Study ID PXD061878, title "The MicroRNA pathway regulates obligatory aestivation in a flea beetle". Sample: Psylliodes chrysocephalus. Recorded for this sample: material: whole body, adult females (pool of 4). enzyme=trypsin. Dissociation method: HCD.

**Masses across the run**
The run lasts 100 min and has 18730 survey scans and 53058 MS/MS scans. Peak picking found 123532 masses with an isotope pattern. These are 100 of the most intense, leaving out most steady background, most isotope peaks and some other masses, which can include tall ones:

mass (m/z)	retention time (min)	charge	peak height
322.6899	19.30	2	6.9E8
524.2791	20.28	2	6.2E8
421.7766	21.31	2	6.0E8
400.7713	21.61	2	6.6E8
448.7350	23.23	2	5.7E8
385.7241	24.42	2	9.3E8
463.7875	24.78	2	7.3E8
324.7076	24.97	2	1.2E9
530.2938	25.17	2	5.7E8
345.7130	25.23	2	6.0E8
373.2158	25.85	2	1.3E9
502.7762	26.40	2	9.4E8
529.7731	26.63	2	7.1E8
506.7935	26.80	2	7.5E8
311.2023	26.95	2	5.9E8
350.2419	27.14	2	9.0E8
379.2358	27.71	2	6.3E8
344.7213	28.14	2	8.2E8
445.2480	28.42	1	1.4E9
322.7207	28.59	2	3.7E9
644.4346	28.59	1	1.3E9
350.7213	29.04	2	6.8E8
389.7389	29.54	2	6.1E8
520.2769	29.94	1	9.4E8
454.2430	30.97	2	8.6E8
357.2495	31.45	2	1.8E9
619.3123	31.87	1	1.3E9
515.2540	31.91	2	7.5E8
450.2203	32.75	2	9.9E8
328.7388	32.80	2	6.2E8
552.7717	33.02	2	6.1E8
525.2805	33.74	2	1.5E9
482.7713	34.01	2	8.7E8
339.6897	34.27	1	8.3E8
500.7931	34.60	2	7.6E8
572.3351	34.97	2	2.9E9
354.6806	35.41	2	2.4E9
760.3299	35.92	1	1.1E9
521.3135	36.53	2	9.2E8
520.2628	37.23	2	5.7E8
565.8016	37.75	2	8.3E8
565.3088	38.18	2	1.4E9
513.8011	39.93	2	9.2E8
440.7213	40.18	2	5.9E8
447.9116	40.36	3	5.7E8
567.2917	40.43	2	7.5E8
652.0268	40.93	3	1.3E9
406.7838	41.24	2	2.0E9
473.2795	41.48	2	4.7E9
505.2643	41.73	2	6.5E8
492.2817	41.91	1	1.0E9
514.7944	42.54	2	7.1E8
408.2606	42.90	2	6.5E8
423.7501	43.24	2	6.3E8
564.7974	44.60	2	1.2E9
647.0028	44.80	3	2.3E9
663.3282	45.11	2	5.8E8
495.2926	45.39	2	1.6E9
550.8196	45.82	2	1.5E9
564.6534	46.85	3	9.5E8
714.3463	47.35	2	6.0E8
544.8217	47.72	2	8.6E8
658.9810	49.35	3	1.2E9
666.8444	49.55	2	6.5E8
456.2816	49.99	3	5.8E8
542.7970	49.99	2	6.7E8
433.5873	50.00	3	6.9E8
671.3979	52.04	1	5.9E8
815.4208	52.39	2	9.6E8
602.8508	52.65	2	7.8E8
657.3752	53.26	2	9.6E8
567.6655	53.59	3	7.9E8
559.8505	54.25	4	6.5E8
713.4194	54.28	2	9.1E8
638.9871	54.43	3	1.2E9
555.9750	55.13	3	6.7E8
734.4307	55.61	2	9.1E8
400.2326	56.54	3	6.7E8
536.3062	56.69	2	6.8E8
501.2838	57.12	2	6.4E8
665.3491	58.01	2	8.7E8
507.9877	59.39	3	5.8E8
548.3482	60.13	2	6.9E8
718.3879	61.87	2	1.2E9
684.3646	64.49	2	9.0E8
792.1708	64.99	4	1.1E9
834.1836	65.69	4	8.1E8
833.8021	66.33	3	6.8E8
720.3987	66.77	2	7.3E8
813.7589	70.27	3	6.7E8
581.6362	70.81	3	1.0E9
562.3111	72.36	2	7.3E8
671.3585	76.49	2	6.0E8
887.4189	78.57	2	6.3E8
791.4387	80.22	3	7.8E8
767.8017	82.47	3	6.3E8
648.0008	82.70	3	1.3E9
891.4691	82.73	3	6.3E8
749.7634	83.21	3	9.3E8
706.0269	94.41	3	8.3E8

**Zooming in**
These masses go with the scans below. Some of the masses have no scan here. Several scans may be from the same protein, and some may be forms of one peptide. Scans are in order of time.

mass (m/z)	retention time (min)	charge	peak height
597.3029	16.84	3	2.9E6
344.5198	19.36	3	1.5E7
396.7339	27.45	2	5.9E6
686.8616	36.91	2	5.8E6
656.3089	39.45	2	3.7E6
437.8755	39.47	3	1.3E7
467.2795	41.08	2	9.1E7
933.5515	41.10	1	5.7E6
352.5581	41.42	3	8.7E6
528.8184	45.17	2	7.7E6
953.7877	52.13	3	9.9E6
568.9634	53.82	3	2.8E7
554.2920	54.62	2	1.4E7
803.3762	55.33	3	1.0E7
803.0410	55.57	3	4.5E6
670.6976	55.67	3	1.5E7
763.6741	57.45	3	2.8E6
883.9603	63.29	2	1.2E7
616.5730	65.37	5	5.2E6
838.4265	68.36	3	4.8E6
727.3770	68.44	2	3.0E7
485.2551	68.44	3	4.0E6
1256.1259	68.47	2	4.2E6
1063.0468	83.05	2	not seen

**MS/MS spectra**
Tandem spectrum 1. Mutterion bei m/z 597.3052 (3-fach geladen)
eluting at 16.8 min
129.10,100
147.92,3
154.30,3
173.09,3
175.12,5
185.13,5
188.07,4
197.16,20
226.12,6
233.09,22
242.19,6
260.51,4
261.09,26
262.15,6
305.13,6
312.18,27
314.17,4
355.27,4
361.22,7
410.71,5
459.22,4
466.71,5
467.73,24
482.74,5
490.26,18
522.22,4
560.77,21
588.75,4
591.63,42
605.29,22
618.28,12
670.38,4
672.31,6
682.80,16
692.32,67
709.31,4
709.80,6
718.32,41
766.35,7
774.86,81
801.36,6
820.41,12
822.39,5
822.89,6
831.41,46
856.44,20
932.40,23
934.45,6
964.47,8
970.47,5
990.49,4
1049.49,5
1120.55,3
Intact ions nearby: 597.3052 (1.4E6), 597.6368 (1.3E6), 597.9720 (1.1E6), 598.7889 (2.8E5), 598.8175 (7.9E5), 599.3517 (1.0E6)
Ions assigned: -
Best hit: unassigned

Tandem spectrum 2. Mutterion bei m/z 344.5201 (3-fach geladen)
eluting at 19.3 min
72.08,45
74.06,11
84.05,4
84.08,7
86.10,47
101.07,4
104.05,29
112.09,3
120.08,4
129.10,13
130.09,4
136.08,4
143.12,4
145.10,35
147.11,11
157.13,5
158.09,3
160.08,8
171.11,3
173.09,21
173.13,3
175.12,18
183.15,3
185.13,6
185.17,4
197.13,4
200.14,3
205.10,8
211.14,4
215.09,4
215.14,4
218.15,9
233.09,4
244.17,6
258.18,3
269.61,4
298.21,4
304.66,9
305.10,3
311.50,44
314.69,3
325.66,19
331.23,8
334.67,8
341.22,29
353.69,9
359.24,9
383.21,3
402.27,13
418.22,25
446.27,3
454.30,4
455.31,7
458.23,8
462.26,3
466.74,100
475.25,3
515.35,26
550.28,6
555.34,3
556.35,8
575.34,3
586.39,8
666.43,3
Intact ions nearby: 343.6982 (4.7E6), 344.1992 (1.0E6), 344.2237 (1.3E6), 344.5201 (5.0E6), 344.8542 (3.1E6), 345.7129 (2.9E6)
Ions assigned: imm. V at 72.08 | imm. E-H2O at 84.05 | imm. M at 104.05 | imm. R-NH3 at 112.09 | imm. F at 120.08 | y1-NH3 at 158.09 | y1 at 175.12 | b2 at 197.13 | y7(3+) at 311.50 | y5(2+) at 353.69 | internal PER at 383.21 | y6(2+) at 418.22 | y7-NH3(2+) at 458.23 | y7(2+) at 466.74 | y4 at 550.28
Best hit: VPERPFMR
Probability: 98%
Likely also present: TAIALAK, charge 2, m/z 344.22; its peaks: y1 at 147.11 | b2 at 173.09 | y2 at 218.15 | y3 at 331.23 | y4 at 402.27 | y5 at 515.35 | y6 at 586.39

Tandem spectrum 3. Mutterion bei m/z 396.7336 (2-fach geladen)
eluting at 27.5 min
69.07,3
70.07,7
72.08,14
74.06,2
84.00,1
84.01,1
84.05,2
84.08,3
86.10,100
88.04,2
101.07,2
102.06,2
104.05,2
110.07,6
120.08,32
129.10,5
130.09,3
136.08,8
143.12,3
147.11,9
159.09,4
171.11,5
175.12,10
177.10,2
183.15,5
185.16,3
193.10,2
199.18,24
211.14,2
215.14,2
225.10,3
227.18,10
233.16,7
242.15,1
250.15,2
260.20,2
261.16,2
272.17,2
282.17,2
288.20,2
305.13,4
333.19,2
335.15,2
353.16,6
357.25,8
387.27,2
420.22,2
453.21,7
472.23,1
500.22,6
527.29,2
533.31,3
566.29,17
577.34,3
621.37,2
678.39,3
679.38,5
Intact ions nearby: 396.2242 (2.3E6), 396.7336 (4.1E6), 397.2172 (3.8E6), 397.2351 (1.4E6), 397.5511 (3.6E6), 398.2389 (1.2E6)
Ions assigned: -
Best hit: not identified

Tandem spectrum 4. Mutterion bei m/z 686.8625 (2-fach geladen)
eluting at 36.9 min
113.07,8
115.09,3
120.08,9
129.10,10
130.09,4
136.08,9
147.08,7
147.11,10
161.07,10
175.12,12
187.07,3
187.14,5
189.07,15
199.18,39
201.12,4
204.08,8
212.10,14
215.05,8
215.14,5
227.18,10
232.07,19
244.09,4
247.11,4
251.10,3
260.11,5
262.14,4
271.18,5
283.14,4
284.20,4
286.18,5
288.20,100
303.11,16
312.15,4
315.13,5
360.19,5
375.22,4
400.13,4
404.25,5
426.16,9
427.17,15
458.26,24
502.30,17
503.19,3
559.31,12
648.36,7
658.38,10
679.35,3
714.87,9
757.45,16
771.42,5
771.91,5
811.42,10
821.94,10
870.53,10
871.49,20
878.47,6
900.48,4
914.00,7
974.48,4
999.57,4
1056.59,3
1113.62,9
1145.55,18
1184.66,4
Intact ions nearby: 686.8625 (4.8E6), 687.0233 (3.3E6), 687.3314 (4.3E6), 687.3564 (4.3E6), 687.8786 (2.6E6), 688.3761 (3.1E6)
Ions assigned: y1-H2O at 129.10 | y1-NH3 at 130.09 | imm. Y at 136.08 | y1 at 147.11 | a2 at 199.18 | b2 at 227.18 | b3 at 284.20 | y3 at 375.22 | y6 at 648.36 | y7 at 811.42 | y8 at 974.48 | y10 at 1145.55
Best hit: LIGNYYSSVVEK isolated at M+1
Probability: 95%

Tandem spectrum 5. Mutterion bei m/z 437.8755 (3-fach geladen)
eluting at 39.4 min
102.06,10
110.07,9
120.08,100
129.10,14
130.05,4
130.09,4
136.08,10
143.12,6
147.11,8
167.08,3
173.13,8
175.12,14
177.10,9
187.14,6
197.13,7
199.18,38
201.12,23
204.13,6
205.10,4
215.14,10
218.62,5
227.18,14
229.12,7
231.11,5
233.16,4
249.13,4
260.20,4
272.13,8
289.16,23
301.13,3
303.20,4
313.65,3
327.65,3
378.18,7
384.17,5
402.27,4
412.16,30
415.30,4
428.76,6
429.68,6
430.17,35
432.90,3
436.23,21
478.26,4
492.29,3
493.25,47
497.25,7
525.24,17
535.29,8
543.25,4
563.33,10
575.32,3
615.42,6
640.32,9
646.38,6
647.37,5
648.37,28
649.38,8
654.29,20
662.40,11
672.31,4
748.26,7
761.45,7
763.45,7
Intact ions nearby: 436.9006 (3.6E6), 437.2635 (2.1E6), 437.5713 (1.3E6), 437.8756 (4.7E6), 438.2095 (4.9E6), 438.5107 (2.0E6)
Ions assigned: a1 at 102.06 | imm. H at 110.07 | imm. F at 120.08 | imm. Y at 136.08 | y1 at 175.12 | internal FG-CO at 177.10 | internal FG at 205.10 | y3(2+) at 218.62 | b4(2+) at 272.13 | y2 at 289.16 | internal YH at 301.13 | b5-H2O(2+) at 327.65 | b3-H2O at 412.16 | b3 at 430.17 | y3 at 436.23 | y4 at 493.25 | b4-H2O at 525.24 | b4 at 543.25 | y5 at 640.32 | b5-H2O at 654.29 | b5 at 672.31
Best hit: EYHIEFGFNR
Probability: 99%

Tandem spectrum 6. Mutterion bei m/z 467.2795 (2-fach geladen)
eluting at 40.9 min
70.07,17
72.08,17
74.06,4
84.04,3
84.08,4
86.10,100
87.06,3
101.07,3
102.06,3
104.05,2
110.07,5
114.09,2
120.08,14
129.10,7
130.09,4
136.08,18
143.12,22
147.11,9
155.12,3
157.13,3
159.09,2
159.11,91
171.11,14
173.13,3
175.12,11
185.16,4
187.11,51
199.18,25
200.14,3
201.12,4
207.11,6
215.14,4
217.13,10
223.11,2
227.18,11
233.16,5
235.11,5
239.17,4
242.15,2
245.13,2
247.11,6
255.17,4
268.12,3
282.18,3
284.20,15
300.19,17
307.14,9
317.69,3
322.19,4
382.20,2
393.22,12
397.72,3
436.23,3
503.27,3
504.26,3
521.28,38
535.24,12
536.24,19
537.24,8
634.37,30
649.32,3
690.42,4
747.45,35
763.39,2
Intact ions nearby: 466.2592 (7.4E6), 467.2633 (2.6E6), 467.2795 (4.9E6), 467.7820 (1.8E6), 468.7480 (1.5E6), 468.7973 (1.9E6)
Ions assigned: imm. V at 72.08 | imm. Q-NH3 at 84.04 | imm. L/I at 86.10 | imm. Q at 101.07 | imm. F at 120.08 | a2 at 159.11 | y1 at 175.12 | b2 at 187.11 | internal LL-CO at 199.18 | internal LL at 227.18 | internal LQ at 242.15 | b3-H2O at 282.18 | b3 at 300.19 | y5(2+) at 317.69 | y2 at 322.19 | y3 at 393.22 | y4-H2O at 503.27 | y4-NH3 at 504.26 | y4 at 521.28 | y5 at 634.37 | y6 at 747.45
Best hit: SVLLQAFR
Probability: 99%

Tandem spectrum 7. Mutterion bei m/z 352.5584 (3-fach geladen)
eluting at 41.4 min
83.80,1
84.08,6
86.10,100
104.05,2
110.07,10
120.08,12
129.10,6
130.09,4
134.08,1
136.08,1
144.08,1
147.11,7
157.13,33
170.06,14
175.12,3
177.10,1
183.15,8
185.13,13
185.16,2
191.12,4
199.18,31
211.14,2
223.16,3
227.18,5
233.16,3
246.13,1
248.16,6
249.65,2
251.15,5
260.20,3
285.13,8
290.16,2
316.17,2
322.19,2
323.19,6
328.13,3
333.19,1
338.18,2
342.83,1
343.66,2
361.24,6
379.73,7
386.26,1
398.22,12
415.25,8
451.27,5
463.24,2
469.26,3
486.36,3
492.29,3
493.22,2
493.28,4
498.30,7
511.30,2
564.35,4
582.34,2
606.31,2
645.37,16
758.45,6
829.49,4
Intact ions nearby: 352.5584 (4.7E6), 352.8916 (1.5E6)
Ions assigned: imm. K-NH3 at 84.08 | imm. L/I at 86.10 | imm. H at 110.07 | imm. F at 120.08 | y1-H2O at 129.10 | y1-NH3 at 130.09 | y1 at 147.11 | internal IA-CO at 157.13 | internal IA at 185.13 | a2 at 199.18 | internal HI-CO at 223.16 | b2 at 227.18 | y2 at 248.16 | y4(2+) at 249.65 | internal HI at 251.15 | internal FH at 285.13 | y5(2+) at 323.19 | y3 at 361.24 | y6(2+) at 379.73 | internal LFH at 398.22 | y7(2+) at 415.25 | internal ALFH at 469.26 | y4 at 498.30 | internal LFHI at 511.30 | y5 at 645.37 | y6 at 758.45 | y7 at 829.49
Best hit: LIALFHITK
Probability: 99%

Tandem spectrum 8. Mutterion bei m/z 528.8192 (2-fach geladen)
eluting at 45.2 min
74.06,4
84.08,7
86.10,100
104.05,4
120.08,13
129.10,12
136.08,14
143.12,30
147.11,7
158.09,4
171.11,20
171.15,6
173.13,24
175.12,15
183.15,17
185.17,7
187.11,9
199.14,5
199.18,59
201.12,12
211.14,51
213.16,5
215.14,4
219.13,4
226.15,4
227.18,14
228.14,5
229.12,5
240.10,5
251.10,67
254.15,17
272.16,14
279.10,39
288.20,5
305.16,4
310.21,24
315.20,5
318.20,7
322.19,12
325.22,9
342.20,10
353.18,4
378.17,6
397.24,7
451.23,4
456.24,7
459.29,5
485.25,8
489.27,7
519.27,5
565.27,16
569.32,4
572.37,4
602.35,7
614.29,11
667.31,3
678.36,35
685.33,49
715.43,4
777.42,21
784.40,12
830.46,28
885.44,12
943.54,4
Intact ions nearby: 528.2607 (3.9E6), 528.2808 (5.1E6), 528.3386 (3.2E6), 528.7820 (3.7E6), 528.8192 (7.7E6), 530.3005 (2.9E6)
Ions assigned: imm. K-NH3 at 84.08 | imm. L/I at 86.10 | y1-H2O at 129.10 | y1 at 147.11 | a2 at 199.18 | b2 at 227.18 | b3 at 342.20 | internal DIIN at 456.24 | y4 at 489.27 | y5 at 602.35 | y6 at 715.43 | y7 at 830.46 | y8 at 943.54
Best hit: IIDIINVEK
Probability: 99%
Likely also present: DYVLNEFR, charge 2, m/z 528.26; its peaks: y1 at 175.12 | b2 at 279.10 | y2 at 322.19 | b3 at 378.17 | y3 at 451.23 | y4 at 565.27 | y5 at 678.36 | y6 at 777.42

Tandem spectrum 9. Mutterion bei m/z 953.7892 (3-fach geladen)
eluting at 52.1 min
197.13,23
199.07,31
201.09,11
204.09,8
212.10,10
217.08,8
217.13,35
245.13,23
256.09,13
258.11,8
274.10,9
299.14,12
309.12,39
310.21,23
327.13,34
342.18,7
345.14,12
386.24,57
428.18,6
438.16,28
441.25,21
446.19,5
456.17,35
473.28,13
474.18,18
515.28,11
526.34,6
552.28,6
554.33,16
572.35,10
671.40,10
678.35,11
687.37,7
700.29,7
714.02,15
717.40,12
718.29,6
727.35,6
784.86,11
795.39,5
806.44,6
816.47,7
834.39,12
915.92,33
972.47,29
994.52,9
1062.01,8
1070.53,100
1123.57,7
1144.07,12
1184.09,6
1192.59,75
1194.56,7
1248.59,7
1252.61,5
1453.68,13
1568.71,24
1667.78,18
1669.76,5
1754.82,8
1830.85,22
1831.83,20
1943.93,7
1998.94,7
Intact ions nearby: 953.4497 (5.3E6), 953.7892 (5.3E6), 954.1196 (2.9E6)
Ions assigned: internal PV at 197.13 | internal SE-H2O at 199.07 | b2 at 201.09 | internal SE at 217.08 | internal PF-CO at 217.13 | internal PF at 245.13 | internal GSE-H2O at 256.09 | b3 at 258.11 | internal GSE at 274.10 | internal PVI at 310.21 | b4-H2O at 327.13 | internal PFP at 342.18 | b4 at 345.14 | y4 at 386.24 | internal PFPV at 441.25 | a5 at 446.19 | b5-H2O at 456.17 | internal PVIY at 473.28 | b5 at 474.18 | y5 at 515.28 | internal PFPVI at 554.33 | internal PVIYV at 572.35 | y6 at 678.35 | internal PVIYVD at 687.37 | b7-H2O at 700.29 | internal PFPVIY at 717.40 | y13(2+) at 727.35 | y14(2+) at 784.86 | y7 at 806.44 | y15(2+) at 834.39 | y16(2+) at 915.92 | y17(2+) at 972.47 | y9 at 994.52 | y19-NH3(2+) at 1062.01 | y19(2+) at 1070.53 | y10 at 1123.57 | y20(2+) at 1144.07 | y21-NH3(2+) at 1184.09 | y21(2+) at 1192.59 | y22-NH3(2+) at 1248.59 | y11 at 1252.61 | y13 at 1453.68 | y14 at 1568.71 | y15 at 1667.78 | y16 at 1830.85 | y17 at 1943.93
Best hit: EAGSEPFPVIYVDSNEESTKYEPAAK isolated at M+2
Probability: 99%

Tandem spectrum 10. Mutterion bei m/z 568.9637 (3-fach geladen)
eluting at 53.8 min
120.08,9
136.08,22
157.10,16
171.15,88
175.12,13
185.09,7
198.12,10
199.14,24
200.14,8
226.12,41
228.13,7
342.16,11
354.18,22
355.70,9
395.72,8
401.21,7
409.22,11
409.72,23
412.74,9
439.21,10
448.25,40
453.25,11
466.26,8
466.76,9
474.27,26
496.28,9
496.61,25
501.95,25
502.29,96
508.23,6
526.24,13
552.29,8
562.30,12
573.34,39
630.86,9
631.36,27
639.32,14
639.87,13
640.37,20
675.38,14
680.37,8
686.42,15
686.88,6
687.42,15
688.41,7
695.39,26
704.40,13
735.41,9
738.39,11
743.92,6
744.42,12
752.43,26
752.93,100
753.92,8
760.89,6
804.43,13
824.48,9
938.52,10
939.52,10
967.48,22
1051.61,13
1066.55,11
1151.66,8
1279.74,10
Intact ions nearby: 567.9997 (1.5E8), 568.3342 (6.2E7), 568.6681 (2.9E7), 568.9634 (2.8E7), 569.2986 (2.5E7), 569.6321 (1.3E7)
Ions assigned: imm. F at 120.08 | imm. Y at 136.08 | a2 at 157.10 | b2 at 185.09 | y4 at 448.25 | b5-H2O at 508.23 | b5 at 526.24 | y5 at 562.30 | b6 at 639.32 | y6 at 675.38 | b7 at 738.39 | y13(2+) at 760.89 | y7 at 804.43 | y8 at 967.48 | y9 at 1066.55
Best hit: SPFGHIVYELNPGFK
Probability: 99%

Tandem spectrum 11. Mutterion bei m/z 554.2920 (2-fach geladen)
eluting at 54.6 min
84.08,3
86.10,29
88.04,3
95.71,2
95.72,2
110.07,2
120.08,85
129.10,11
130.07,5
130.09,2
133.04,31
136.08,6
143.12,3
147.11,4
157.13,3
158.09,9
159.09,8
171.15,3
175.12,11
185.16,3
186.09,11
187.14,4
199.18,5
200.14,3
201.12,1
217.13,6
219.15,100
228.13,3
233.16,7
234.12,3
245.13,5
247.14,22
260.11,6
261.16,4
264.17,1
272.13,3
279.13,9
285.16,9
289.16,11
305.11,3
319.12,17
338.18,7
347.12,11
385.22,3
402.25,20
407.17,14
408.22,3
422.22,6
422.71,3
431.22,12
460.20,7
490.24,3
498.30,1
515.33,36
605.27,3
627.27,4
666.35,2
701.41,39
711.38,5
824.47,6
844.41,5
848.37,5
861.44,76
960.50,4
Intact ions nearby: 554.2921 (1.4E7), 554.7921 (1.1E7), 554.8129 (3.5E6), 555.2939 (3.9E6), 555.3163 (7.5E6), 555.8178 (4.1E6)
Ions assigned: imm. L/I at 86.10 | imm. F at 120.08 | imm. C(cam) at 133.04 | y1-NH3 at 158.09 | imm. W at 159.09 | y1 at 175.12 | internal LN-CO at 200.14 | a2 at 219.15 | internal LN at 228.13 | b2 at 247.14 | internal VC(cam) at 260.11 | y2-NH3 at 272.13 | y2 at 289.16 | internal C(cam)W-CO at 319.12 | internal C(cam)W at 347.12 | y3-NH3 at 385.22 | y3 at 402.25 | b3 at 407.17 | y6-NH3(2+) at 422.71 | y6(2+) at 431.22 | internal C(cam)WL at 460.20 | y4-NH3 at 498.30 | y4 at 515.33 | y5 at 701.41 | y6-NH3 at 844.41 | y6 at 861.44
Best hit: FVC(cam)WLLNR
Probability: 99%

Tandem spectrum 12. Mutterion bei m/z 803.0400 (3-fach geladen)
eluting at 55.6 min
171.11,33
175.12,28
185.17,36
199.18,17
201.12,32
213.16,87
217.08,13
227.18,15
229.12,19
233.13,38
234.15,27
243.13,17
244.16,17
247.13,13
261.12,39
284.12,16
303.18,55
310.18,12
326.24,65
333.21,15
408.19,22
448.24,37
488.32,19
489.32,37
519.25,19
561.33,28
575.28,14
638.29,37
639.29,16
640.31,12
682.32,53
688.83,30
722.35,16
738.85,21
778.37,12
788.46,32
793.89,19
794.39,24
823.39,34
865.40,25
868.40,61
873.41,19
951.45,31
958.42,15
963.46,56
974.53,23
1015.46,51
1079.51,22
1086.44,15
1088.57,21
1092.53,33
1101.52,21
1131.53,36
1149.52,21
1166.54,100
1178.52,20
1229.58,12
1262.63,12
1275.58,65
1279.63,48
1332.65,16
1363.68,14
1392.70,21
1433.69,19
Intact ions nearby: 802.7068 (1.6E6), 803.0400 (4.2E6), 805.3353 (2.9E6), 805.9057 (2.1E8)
Ions assigned: y1 at 175.12 | internal DPA at 284.12 | y2 at 303.18 | internal PYF at 408.19 | y4 at 519.25 | y9(2+) at 638.29 | y5 at 682.32 | y11(2+) at 722.35 | y6 at 868.40 | y7 at 1015.46 | b10 at 1131.53 | y18-NH3(2+) at 1166.54 | y8 at 1178.52 | y9 at 1275.58
Best hit: GYKQEEIDPAPYFWYTDQR isolated at M+1
Probability: 99%

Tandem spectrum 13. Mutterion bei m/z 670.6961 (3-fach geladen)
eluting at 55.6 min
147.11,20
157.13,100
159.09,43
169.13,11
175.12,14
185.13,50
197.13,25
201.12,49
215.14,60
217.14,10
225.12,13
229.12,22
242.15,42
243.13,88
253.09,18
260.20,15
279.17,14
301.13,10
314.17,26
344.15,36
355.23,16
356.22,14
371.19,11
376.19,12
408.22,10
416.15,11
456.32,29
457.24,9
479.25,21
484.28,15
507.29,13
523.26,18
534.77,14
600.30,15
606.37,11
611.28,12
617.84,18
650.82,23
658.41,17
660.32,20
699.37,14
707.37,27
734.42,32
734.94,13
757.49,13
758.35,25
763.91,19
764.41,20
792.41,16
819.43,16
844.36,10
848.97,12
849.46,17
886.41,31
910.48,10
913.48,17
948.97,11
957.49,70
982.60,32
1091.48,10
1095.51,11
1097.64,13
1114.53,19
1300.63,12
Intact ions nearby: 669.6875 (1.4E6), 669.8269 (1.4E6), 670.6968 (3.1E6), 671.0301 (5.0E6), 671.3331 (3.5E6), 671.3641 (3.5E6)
Ions assigned: y1 at 175.12 | a2 at 215.14 | b2-H2O at 225.12 | b2 at 243.13 | internal IQL at 355.23 | b3 at 356.22 | internal EIQ at 371.19 | y3 at 376.19 | y8(2+) at 479.25 | b4 at 484.28 | y4 at 523.26 | y9-NH3(2+) at 534.77 | y10(2+) at 600.30 | y11(2+) at 650.82 | y5 at 660.32 | y12(2+) at 707.37 | y13(2+) at 763.91 | y13(2+) isotope at 764.41 | y14-NH3(2+) at 819.43 | y8 at 957.49 | y11 at 1300.63
Best hit: IEIQLLTNQPSLHFSNR
Probability: 99%

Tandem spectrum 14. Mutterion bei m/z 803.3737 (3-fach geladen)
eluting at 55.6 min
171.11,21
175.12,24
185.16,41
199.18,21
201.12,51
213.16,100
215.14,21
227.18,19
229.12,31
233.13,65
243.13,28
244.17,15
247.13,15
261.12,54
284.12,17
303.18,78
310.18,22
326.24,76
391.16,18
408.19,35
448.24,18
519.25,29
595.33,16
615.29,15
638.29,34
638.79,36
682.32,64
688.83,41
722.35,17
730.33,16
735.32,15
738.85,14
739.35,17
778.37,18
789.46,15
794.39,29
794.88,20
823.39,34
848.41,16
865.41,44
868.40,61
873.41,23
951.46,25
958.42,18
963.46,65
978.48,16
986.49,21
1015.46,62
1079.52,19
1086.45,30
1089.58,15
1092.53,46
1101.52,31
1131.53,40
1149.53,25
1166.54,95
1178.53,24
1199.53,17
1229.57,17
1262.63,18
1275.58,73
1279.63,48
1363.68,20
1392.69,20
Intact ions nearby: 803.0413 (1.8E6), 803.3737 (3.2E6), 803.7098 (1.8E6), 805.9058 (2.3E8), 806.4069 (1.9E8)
Ions assigned: y1 at 175.12 | internal DPA at 284.12 | y2 at 303.18 | internal PYF at 408.19 | y4 at 519.25 | y9(2+) at 638.29 | y9(2+) isotope at 638.79 | y5 at 682.32 | b7 at 848.41 | y6 at 868.40 | y7 at 1015.46 | b10 at 1131.53 | y18-NH3(2+) at 1166.54 | y8 at 1178.53 | y9 at 1275.58
Best hit: GYKQEEIDPAPYFWYTDQR isolated at M+2
Probability: 99%

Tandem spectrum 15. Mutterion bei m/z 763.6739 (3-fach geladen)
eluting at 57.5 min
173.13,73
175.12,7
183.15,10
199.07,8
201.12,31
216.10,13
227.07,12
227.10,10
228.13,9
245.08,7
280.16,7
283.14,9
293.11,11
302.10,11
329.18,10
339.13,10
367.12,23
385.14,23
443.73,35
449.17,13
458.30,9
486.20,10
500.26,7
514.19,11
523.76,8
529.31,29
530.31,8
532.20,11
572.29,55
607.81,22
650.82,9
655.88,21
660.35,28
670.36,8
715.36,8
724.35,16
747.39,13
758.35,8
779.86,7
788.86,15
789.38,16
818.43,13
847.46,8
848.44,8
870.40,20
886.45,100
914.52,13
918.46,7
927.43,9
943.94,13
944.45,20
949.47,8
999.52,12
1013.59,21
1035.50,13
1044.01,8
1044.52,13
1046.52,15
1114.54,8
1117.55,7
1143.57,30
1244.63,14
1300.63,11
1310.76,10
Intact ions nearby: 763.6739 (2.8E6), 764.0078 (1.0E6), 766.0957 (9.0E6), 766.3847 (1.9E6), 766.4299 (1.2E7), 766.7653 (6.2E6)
Ions assigned: b2-H2O at 227.07 | b2 at 245.08 | b3 at 302.10 | b4-H2O at 385.14 | y7(2+) at 443.73 | internal FGED at 449.17 | y8(2+) at 500.26 | y4 at 529.31 | b5-H2O at 532.20 | y11(2+) at 650.82 | y5 at 660.35 | y12(2+) at 724.35 | y13-H2O(2+) at 779.86 | y13(2+) at 788.86 | y6 at 789.38 | y14(2+) at 870.40 | y7 at 886.45 | y15(2+) at 943.94 | y8 at 999.52 | y9 at 1114.54 | y11 at 1300.63
Best hit: EDGTFYEFGEDIPEMPERK
Probability: 99%

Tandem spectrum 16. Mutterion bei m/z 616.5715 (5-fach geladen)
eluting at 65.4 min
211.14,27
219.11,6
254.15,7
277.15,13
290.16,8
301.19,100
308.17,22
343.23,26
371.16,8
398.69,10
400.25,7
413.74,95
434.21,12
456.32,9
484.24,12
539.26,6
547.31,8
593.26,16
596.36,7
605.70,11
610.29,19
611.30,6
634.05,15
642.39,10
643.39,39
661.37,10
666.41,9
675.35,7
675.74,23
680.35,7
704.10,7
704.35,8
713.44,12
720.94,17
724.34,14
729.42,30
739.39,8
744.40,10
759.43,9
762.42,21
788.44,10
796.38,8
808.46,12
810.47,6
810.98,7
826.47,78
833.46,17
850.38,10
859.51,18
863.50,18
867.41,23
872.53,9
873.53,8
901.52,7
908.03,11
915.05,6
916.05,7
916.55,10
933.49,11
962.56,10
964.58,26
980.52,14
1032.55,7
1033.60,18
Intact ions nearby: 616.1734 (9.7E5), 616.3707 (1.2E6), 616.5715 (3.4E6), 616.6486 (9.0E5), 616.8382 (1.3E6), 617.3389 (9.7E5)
Ions assigned: internal PL at 211.14 | b3-H2O at 290.16 | b3 at 308.17 | y3 at 343.23 | internal PSGE at 371.16 | y8(2+) at 413.74 | y4 at 456.32 | internal PSGEL at 484.24 | b17(3+) at 605.70 | y6 at 642.39 | b18(3+) at 643.39 | b7 at 675.35 | b19(3+) at 675.74 | b20(3+) at 713.44 | y14-H2O(2+) at 720.94 | y7 at 729.42 | b8 at 788.44 | y8-H2O at 808.46 | y8 at 826.47 | b16(2+) at 859.51 | a9 at 873.53 | b9 at 901.52 | b17(2+) at 908.03 | b18(2+) at 964.58
Best hit: GIHPNGVLIIEHKPLVPLPLIPSGELPVK isolated at M+2
Probability: 99%

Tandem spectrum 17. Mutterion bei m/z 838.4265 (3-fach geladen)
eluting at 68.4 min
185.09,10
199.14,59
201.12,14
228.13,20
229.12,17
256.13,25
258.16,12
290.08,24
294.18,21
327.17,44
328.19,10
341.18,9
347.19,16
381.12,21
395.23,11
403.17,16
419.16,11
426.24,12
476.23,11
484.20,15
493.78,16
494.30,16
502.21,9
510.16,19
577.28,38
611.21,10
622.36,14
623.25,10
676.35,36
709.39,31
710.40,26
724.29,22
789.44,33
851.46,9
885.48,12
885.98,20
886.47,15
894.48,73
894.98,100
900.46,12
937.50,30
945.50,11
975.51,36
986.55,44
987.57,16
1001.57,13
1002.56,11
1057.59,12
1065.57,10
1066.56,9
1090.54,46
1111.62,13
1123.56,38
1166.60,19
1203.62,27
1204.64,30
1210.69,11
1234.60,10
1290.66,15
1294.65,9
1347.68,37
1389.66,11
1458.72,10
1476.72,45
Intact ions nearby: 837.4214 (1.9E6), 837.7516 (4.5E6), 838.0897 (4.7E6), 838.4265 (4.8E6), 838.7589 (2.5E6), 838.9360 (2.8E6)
Ions assigned: y2 at 294.18 | b3 at 381.12 | internal PPSI at 395.23 | internal C(cam)EI at 403.17 | internal PPSIV at 494.30 | b4 at 510.16 | internal PPSIVQ at 622.36 | b5 at 623.25 | y7 at 709.39 | b6 at 724.29 | y17-H2O(2+) at 885.48 | y17-H2O(2+) isotope at 885.98 | y17(2+) at 894.48 | y17(2+) isotope at 894.98 | y9 at 937.50 | y11 at 1166.60
Best hit: GYC(cam)EITPPSIVQTQVEGGSTLFK isolated at M+2
Probability: 90%

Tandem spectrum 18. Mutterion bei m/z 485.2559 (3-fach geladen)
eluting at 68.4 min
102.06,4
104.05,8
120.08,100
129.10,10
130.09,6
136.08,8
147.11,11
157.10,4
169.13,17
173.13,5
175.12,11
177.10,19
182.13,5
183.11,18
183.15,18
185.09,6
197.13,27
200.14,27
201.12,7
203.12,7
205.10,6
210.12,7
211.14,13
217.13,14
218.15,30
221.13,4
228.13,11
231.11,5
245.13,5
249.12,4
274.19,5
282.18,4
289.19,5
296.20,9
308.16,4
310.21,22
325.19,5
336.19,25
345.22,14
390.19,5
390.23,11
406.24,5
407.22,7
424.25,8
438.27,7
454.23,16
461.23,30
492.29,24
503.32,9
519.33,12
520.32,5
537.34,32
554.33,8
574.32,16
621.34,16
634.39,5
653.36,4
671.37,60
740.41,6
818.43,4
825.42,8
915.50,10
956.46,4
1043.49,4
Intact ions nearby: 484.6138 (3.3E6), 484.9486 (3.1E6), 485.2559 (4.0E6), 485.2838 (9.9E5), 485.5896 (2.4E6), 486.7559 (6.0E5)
Ions assigned: imm. E at 102.06 | imm. M at 104.05 | imm. F at 120.08 | a2 at 173.13 | y1 at 175.12 | b2-H2O at 183.11 | b2 at 201.12 | y2 at 274.19 | b3-H2O at 296.20 | y3 at 345.22 | y4 at 492.29 | y5 at 621.34 | y7 at 825.42 | y8 at 956.46 | y9 at 1043.49
Best hit: VTIPSMGFEFAVR
Probability: 99%
Likely also present: QVPVLPFPLAGDAK, charge 3, m/z 484.61; its peaks: y1 at 147.11 | y2 at 218.15 | b2 at 228.13 | b3 at 325.19 | b4 at 424.25 | y5 at 461.23 | b5 at 537.34 | y6 at 574.32 | b6 at 634.39 | y7 at 671.37 | y9 at 915.50

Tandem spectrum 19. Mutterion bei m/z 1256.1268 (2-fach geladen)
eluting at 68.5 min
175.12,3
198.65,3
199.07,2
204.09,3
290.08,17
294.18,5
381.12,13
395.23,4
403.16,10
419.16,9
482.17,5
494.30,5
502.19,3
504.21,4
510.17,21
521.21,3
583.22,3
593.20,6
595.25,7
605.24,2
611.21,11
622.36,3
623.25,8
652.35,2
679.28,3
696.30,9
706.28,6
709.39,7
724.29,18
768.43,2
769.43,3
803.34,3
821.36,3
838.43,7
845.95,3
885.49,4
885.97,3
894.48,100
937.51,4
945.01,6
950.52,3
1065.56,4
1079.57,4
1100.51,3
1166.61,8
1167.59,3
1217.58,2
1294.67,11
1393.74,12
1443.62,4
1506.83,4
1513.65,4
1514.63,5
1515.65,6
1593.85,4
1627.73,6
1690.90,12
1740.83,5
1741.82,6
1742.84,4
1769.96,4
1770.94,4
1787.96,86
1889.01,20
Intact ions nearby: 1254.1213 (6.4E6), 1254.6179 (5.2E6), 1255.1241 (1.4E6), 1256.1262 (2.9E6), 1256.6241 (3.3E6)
Ions assigned: internal C(cam)E at 290.08 | y2 at 294.18 | b3 at 381.12 | internal PPSI at 395.23 | internal C(cam)EI at 403.16 | a4 at 482.17 | internal PPSIV at 494.30 | internal C(cam)EIT at 504.21 | b4 at 510.17 | a5 at 595.25 | b5-H2O at 605.24 | internal PPSIVQ at 622.36 | b5 at 623.25 | a6 at 696.30 | b6-H2O at 706.28 | y7 at 709.39 | b6 at 724.29 | b7-H2O at 803.34 | b7 at 821.36 | y8 at 838.43 | y16(2+) at 845.95 | y17-H2O(2+) at 885.49 | y17-NH3(2+) at 885.97 | y17(2+) at 894.48 | y9 at 937.51 | y18(2+) at 945.01 | y10 at 1065.56 | b10-H2O at 1100.51 | y11 at 1166.61 | b11 at 1217.58 | y12 at 1294.67 | y13 at 1393.74 | y14 at 1506.83 | y15 at 1593.85 | y16 at 1690.90 | y17-H2O at 1769.96 | y17-NH3 at 1770.94 | y17 at 1787.96 | y18 at 1889.01
Best hit: GYC(cam)EITPPSIVQTQVEGGSTLFK
Probability: 98%

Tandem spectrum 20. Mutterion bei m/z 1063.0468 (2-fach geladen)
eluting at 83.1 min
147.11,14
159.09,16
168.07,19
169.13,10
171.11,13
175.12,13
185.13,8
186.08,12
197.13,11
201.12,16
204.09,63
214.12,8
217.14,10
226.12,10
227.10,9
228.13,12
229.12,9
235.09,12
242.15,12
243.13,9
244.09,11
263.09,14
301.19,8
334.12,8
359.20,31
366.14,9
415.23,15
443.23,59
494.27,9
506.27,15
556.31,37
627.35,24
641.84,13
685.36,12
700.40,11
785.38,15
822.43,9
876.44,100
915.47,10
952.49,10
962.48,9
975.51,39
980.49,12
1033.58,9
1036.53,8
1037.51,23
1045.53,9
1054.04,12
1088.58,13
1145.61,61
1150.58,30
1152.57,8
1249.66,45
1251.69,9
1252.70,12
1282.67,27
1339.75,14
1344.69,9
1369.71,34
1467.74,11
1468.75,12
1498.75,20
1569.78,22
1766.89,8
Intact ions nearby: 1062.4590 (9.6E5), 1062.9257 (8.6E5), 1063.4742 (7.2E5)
Ions assigned: internal VP-CO at 169.13 | internal GI at 171.11 | y1 at 175.12 | internal AL at 185.13 | internal VP at 197.13 | y3 at 359.20 | a4 at 415.23 | b4 at 443.23 | y4 at 506.27 | b5 at 556.31 | b6 at 627.35 | y11(2+) at 641.84 | y12(2+) at 685.36 | y7 at 876.44 | y16(2+) at 915.47 | a9 at 952.49 | b9-H2O at 962.48 | y8 at 975.51 | b9 at 980.49 | b10 at 1037.51 | precursor-H2O(2+) at 1054.04 | y9 at 1088.58 | y10 at 1145.61 | b11 at 1150.58 | b12 at 1249.66 | y11 at 1282.67 | y12 at 1369.71 | y13 at 1498.75 | y14 at 1569.78 | b16 at 1766.89
Best hit: (pyro)-QALFLAESHGIVPC(cam)LFPSR
Probability: 99%

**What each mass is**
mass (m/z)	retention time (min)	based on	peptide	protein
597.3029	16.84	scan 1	unknown	-
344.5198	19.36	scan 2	VPERPFMR	Asparagine--tRNA ligase, cytoplasmic (A0A9P0D5D8)
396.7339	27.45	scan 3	unknown	-
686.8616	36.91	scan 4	LIGNYYSSVVEK isolated at M+1	RNA helicase (A0A9P0CRX5)
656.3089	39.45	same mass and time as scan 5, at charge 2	EYHIEFGFNR	RNA helicase (A0A9P0CRX5)
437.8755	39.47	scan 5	EYHIEFGFNR	RNA helicase (A0A9P0CRX5)
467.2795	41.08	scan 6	SVLLQAFR	Asparagine--tRNA ligase, cytoplasmic (A0A9P0D5D8)
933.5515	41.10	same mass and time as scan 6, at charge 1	SVLLQAFR	Asparagine--tRNA ligase, cytoplasmic (A0A9P0D5D8)
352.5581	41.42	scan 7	LIALFHITK	Uncharacterized protein (A0A9P0DDX2)
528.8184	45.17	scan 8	IIDIINVEK	RNA helicase (A0A9P0CRX5)
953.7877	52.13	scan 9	EAGSEPFPVIYVDSNEESTKYEPAAK isolated at M+2	Asparagine--tRNA ligase, cytoplasmic (A0A9P0D5D8)
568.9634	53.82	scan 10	SPFGHIVYELNPGFK	Asparagine--tRNA ligase, cytoplasmic (A0A9P0D5D8)
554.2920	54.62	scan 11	FVC(cam)WLLNR	Asparagine--tRNA ligase, cytoplasmic (A0A9P0D5D8)
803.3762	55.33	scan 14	GYKQEEIDPAPYFWYTDQR isolated at M+2	Asparagine--tRNA ligase, cytoplasmic (A0A9P0D5D8)
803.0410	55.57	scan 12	GYKQEEIDPAPYFWYTDQR isolated at M+1	Asparagine--tRNA ligase, cytoplasmic (A0A9P0D5D8)
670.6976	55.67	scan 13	IEIQLLTNQPSLHFSNR	RNA helicase (A0A9P0CRX5)
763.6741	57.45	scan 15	EDGTFYEFGEDIPEMPERK	Asparagine--tRNA ligase, cytoplasmic (A0A9P0D5D8)
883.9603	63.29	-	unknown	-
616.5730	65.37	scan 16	GIHPNGVLIIEHKPLVPLPLIPSGELPVK isolated at M+2	Uncharacterized protein (A0A9P0DDX2)
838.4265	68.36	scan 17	GYC(cam)EITPPSIVQTQVEGGSTLFK isolated at M+2	Asparagine--tRNA ligase, cytoplasmic (A0A9P0D5D8)
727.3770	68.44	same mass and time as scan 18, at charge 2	VTIPSMGFEFAVR	FYVE-type domain-containing protein (A0A9P0CK12)
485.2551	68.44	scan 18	VTIPSMGFEFAVR	FYVE-type domain-containing protein (A0A9P0CK12)
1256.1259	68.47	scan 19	GYC(cam)EITPPSIVQTQVEGGSTLFK	Asparagine--tRNA ligase, cytoplasmic (A0A9P0D5D8)
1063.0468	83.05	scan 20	(pyro)-QALFLAESHGIVPC(cam)LFPSR	RNA helicase (A0A9P0CRX5)

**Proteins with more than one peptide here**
- Scans 2, 6, 9, 10, 11, 12, 14, 15, 17 and 19: 8 peptides of Asparagine--tRNA ligase, cytoplasmic (PSYICH_LOCUS12245, A0A9P0D5D8). These scans cover residues 38-63, 253-260, 267-289, 371-393, 411-429, 491-509 and 526-533 of its 551 residues.
- Scans 4, 5, 8, 13 and 20: 5 peptides of RNA helicase (PSYICH_LOCUS8010, A0A9P0CRX5). These scans cover residues 445-454, 462-497, 577-588 and 593-601 of its 950 residues.
- Scans 7 and 16: 2 peptides of Uncharacterized protein (PSYICH_LOCUS15502, A0A9P0DDX2). These scans cover residues 70-98 and 221-229 of its 245 residues.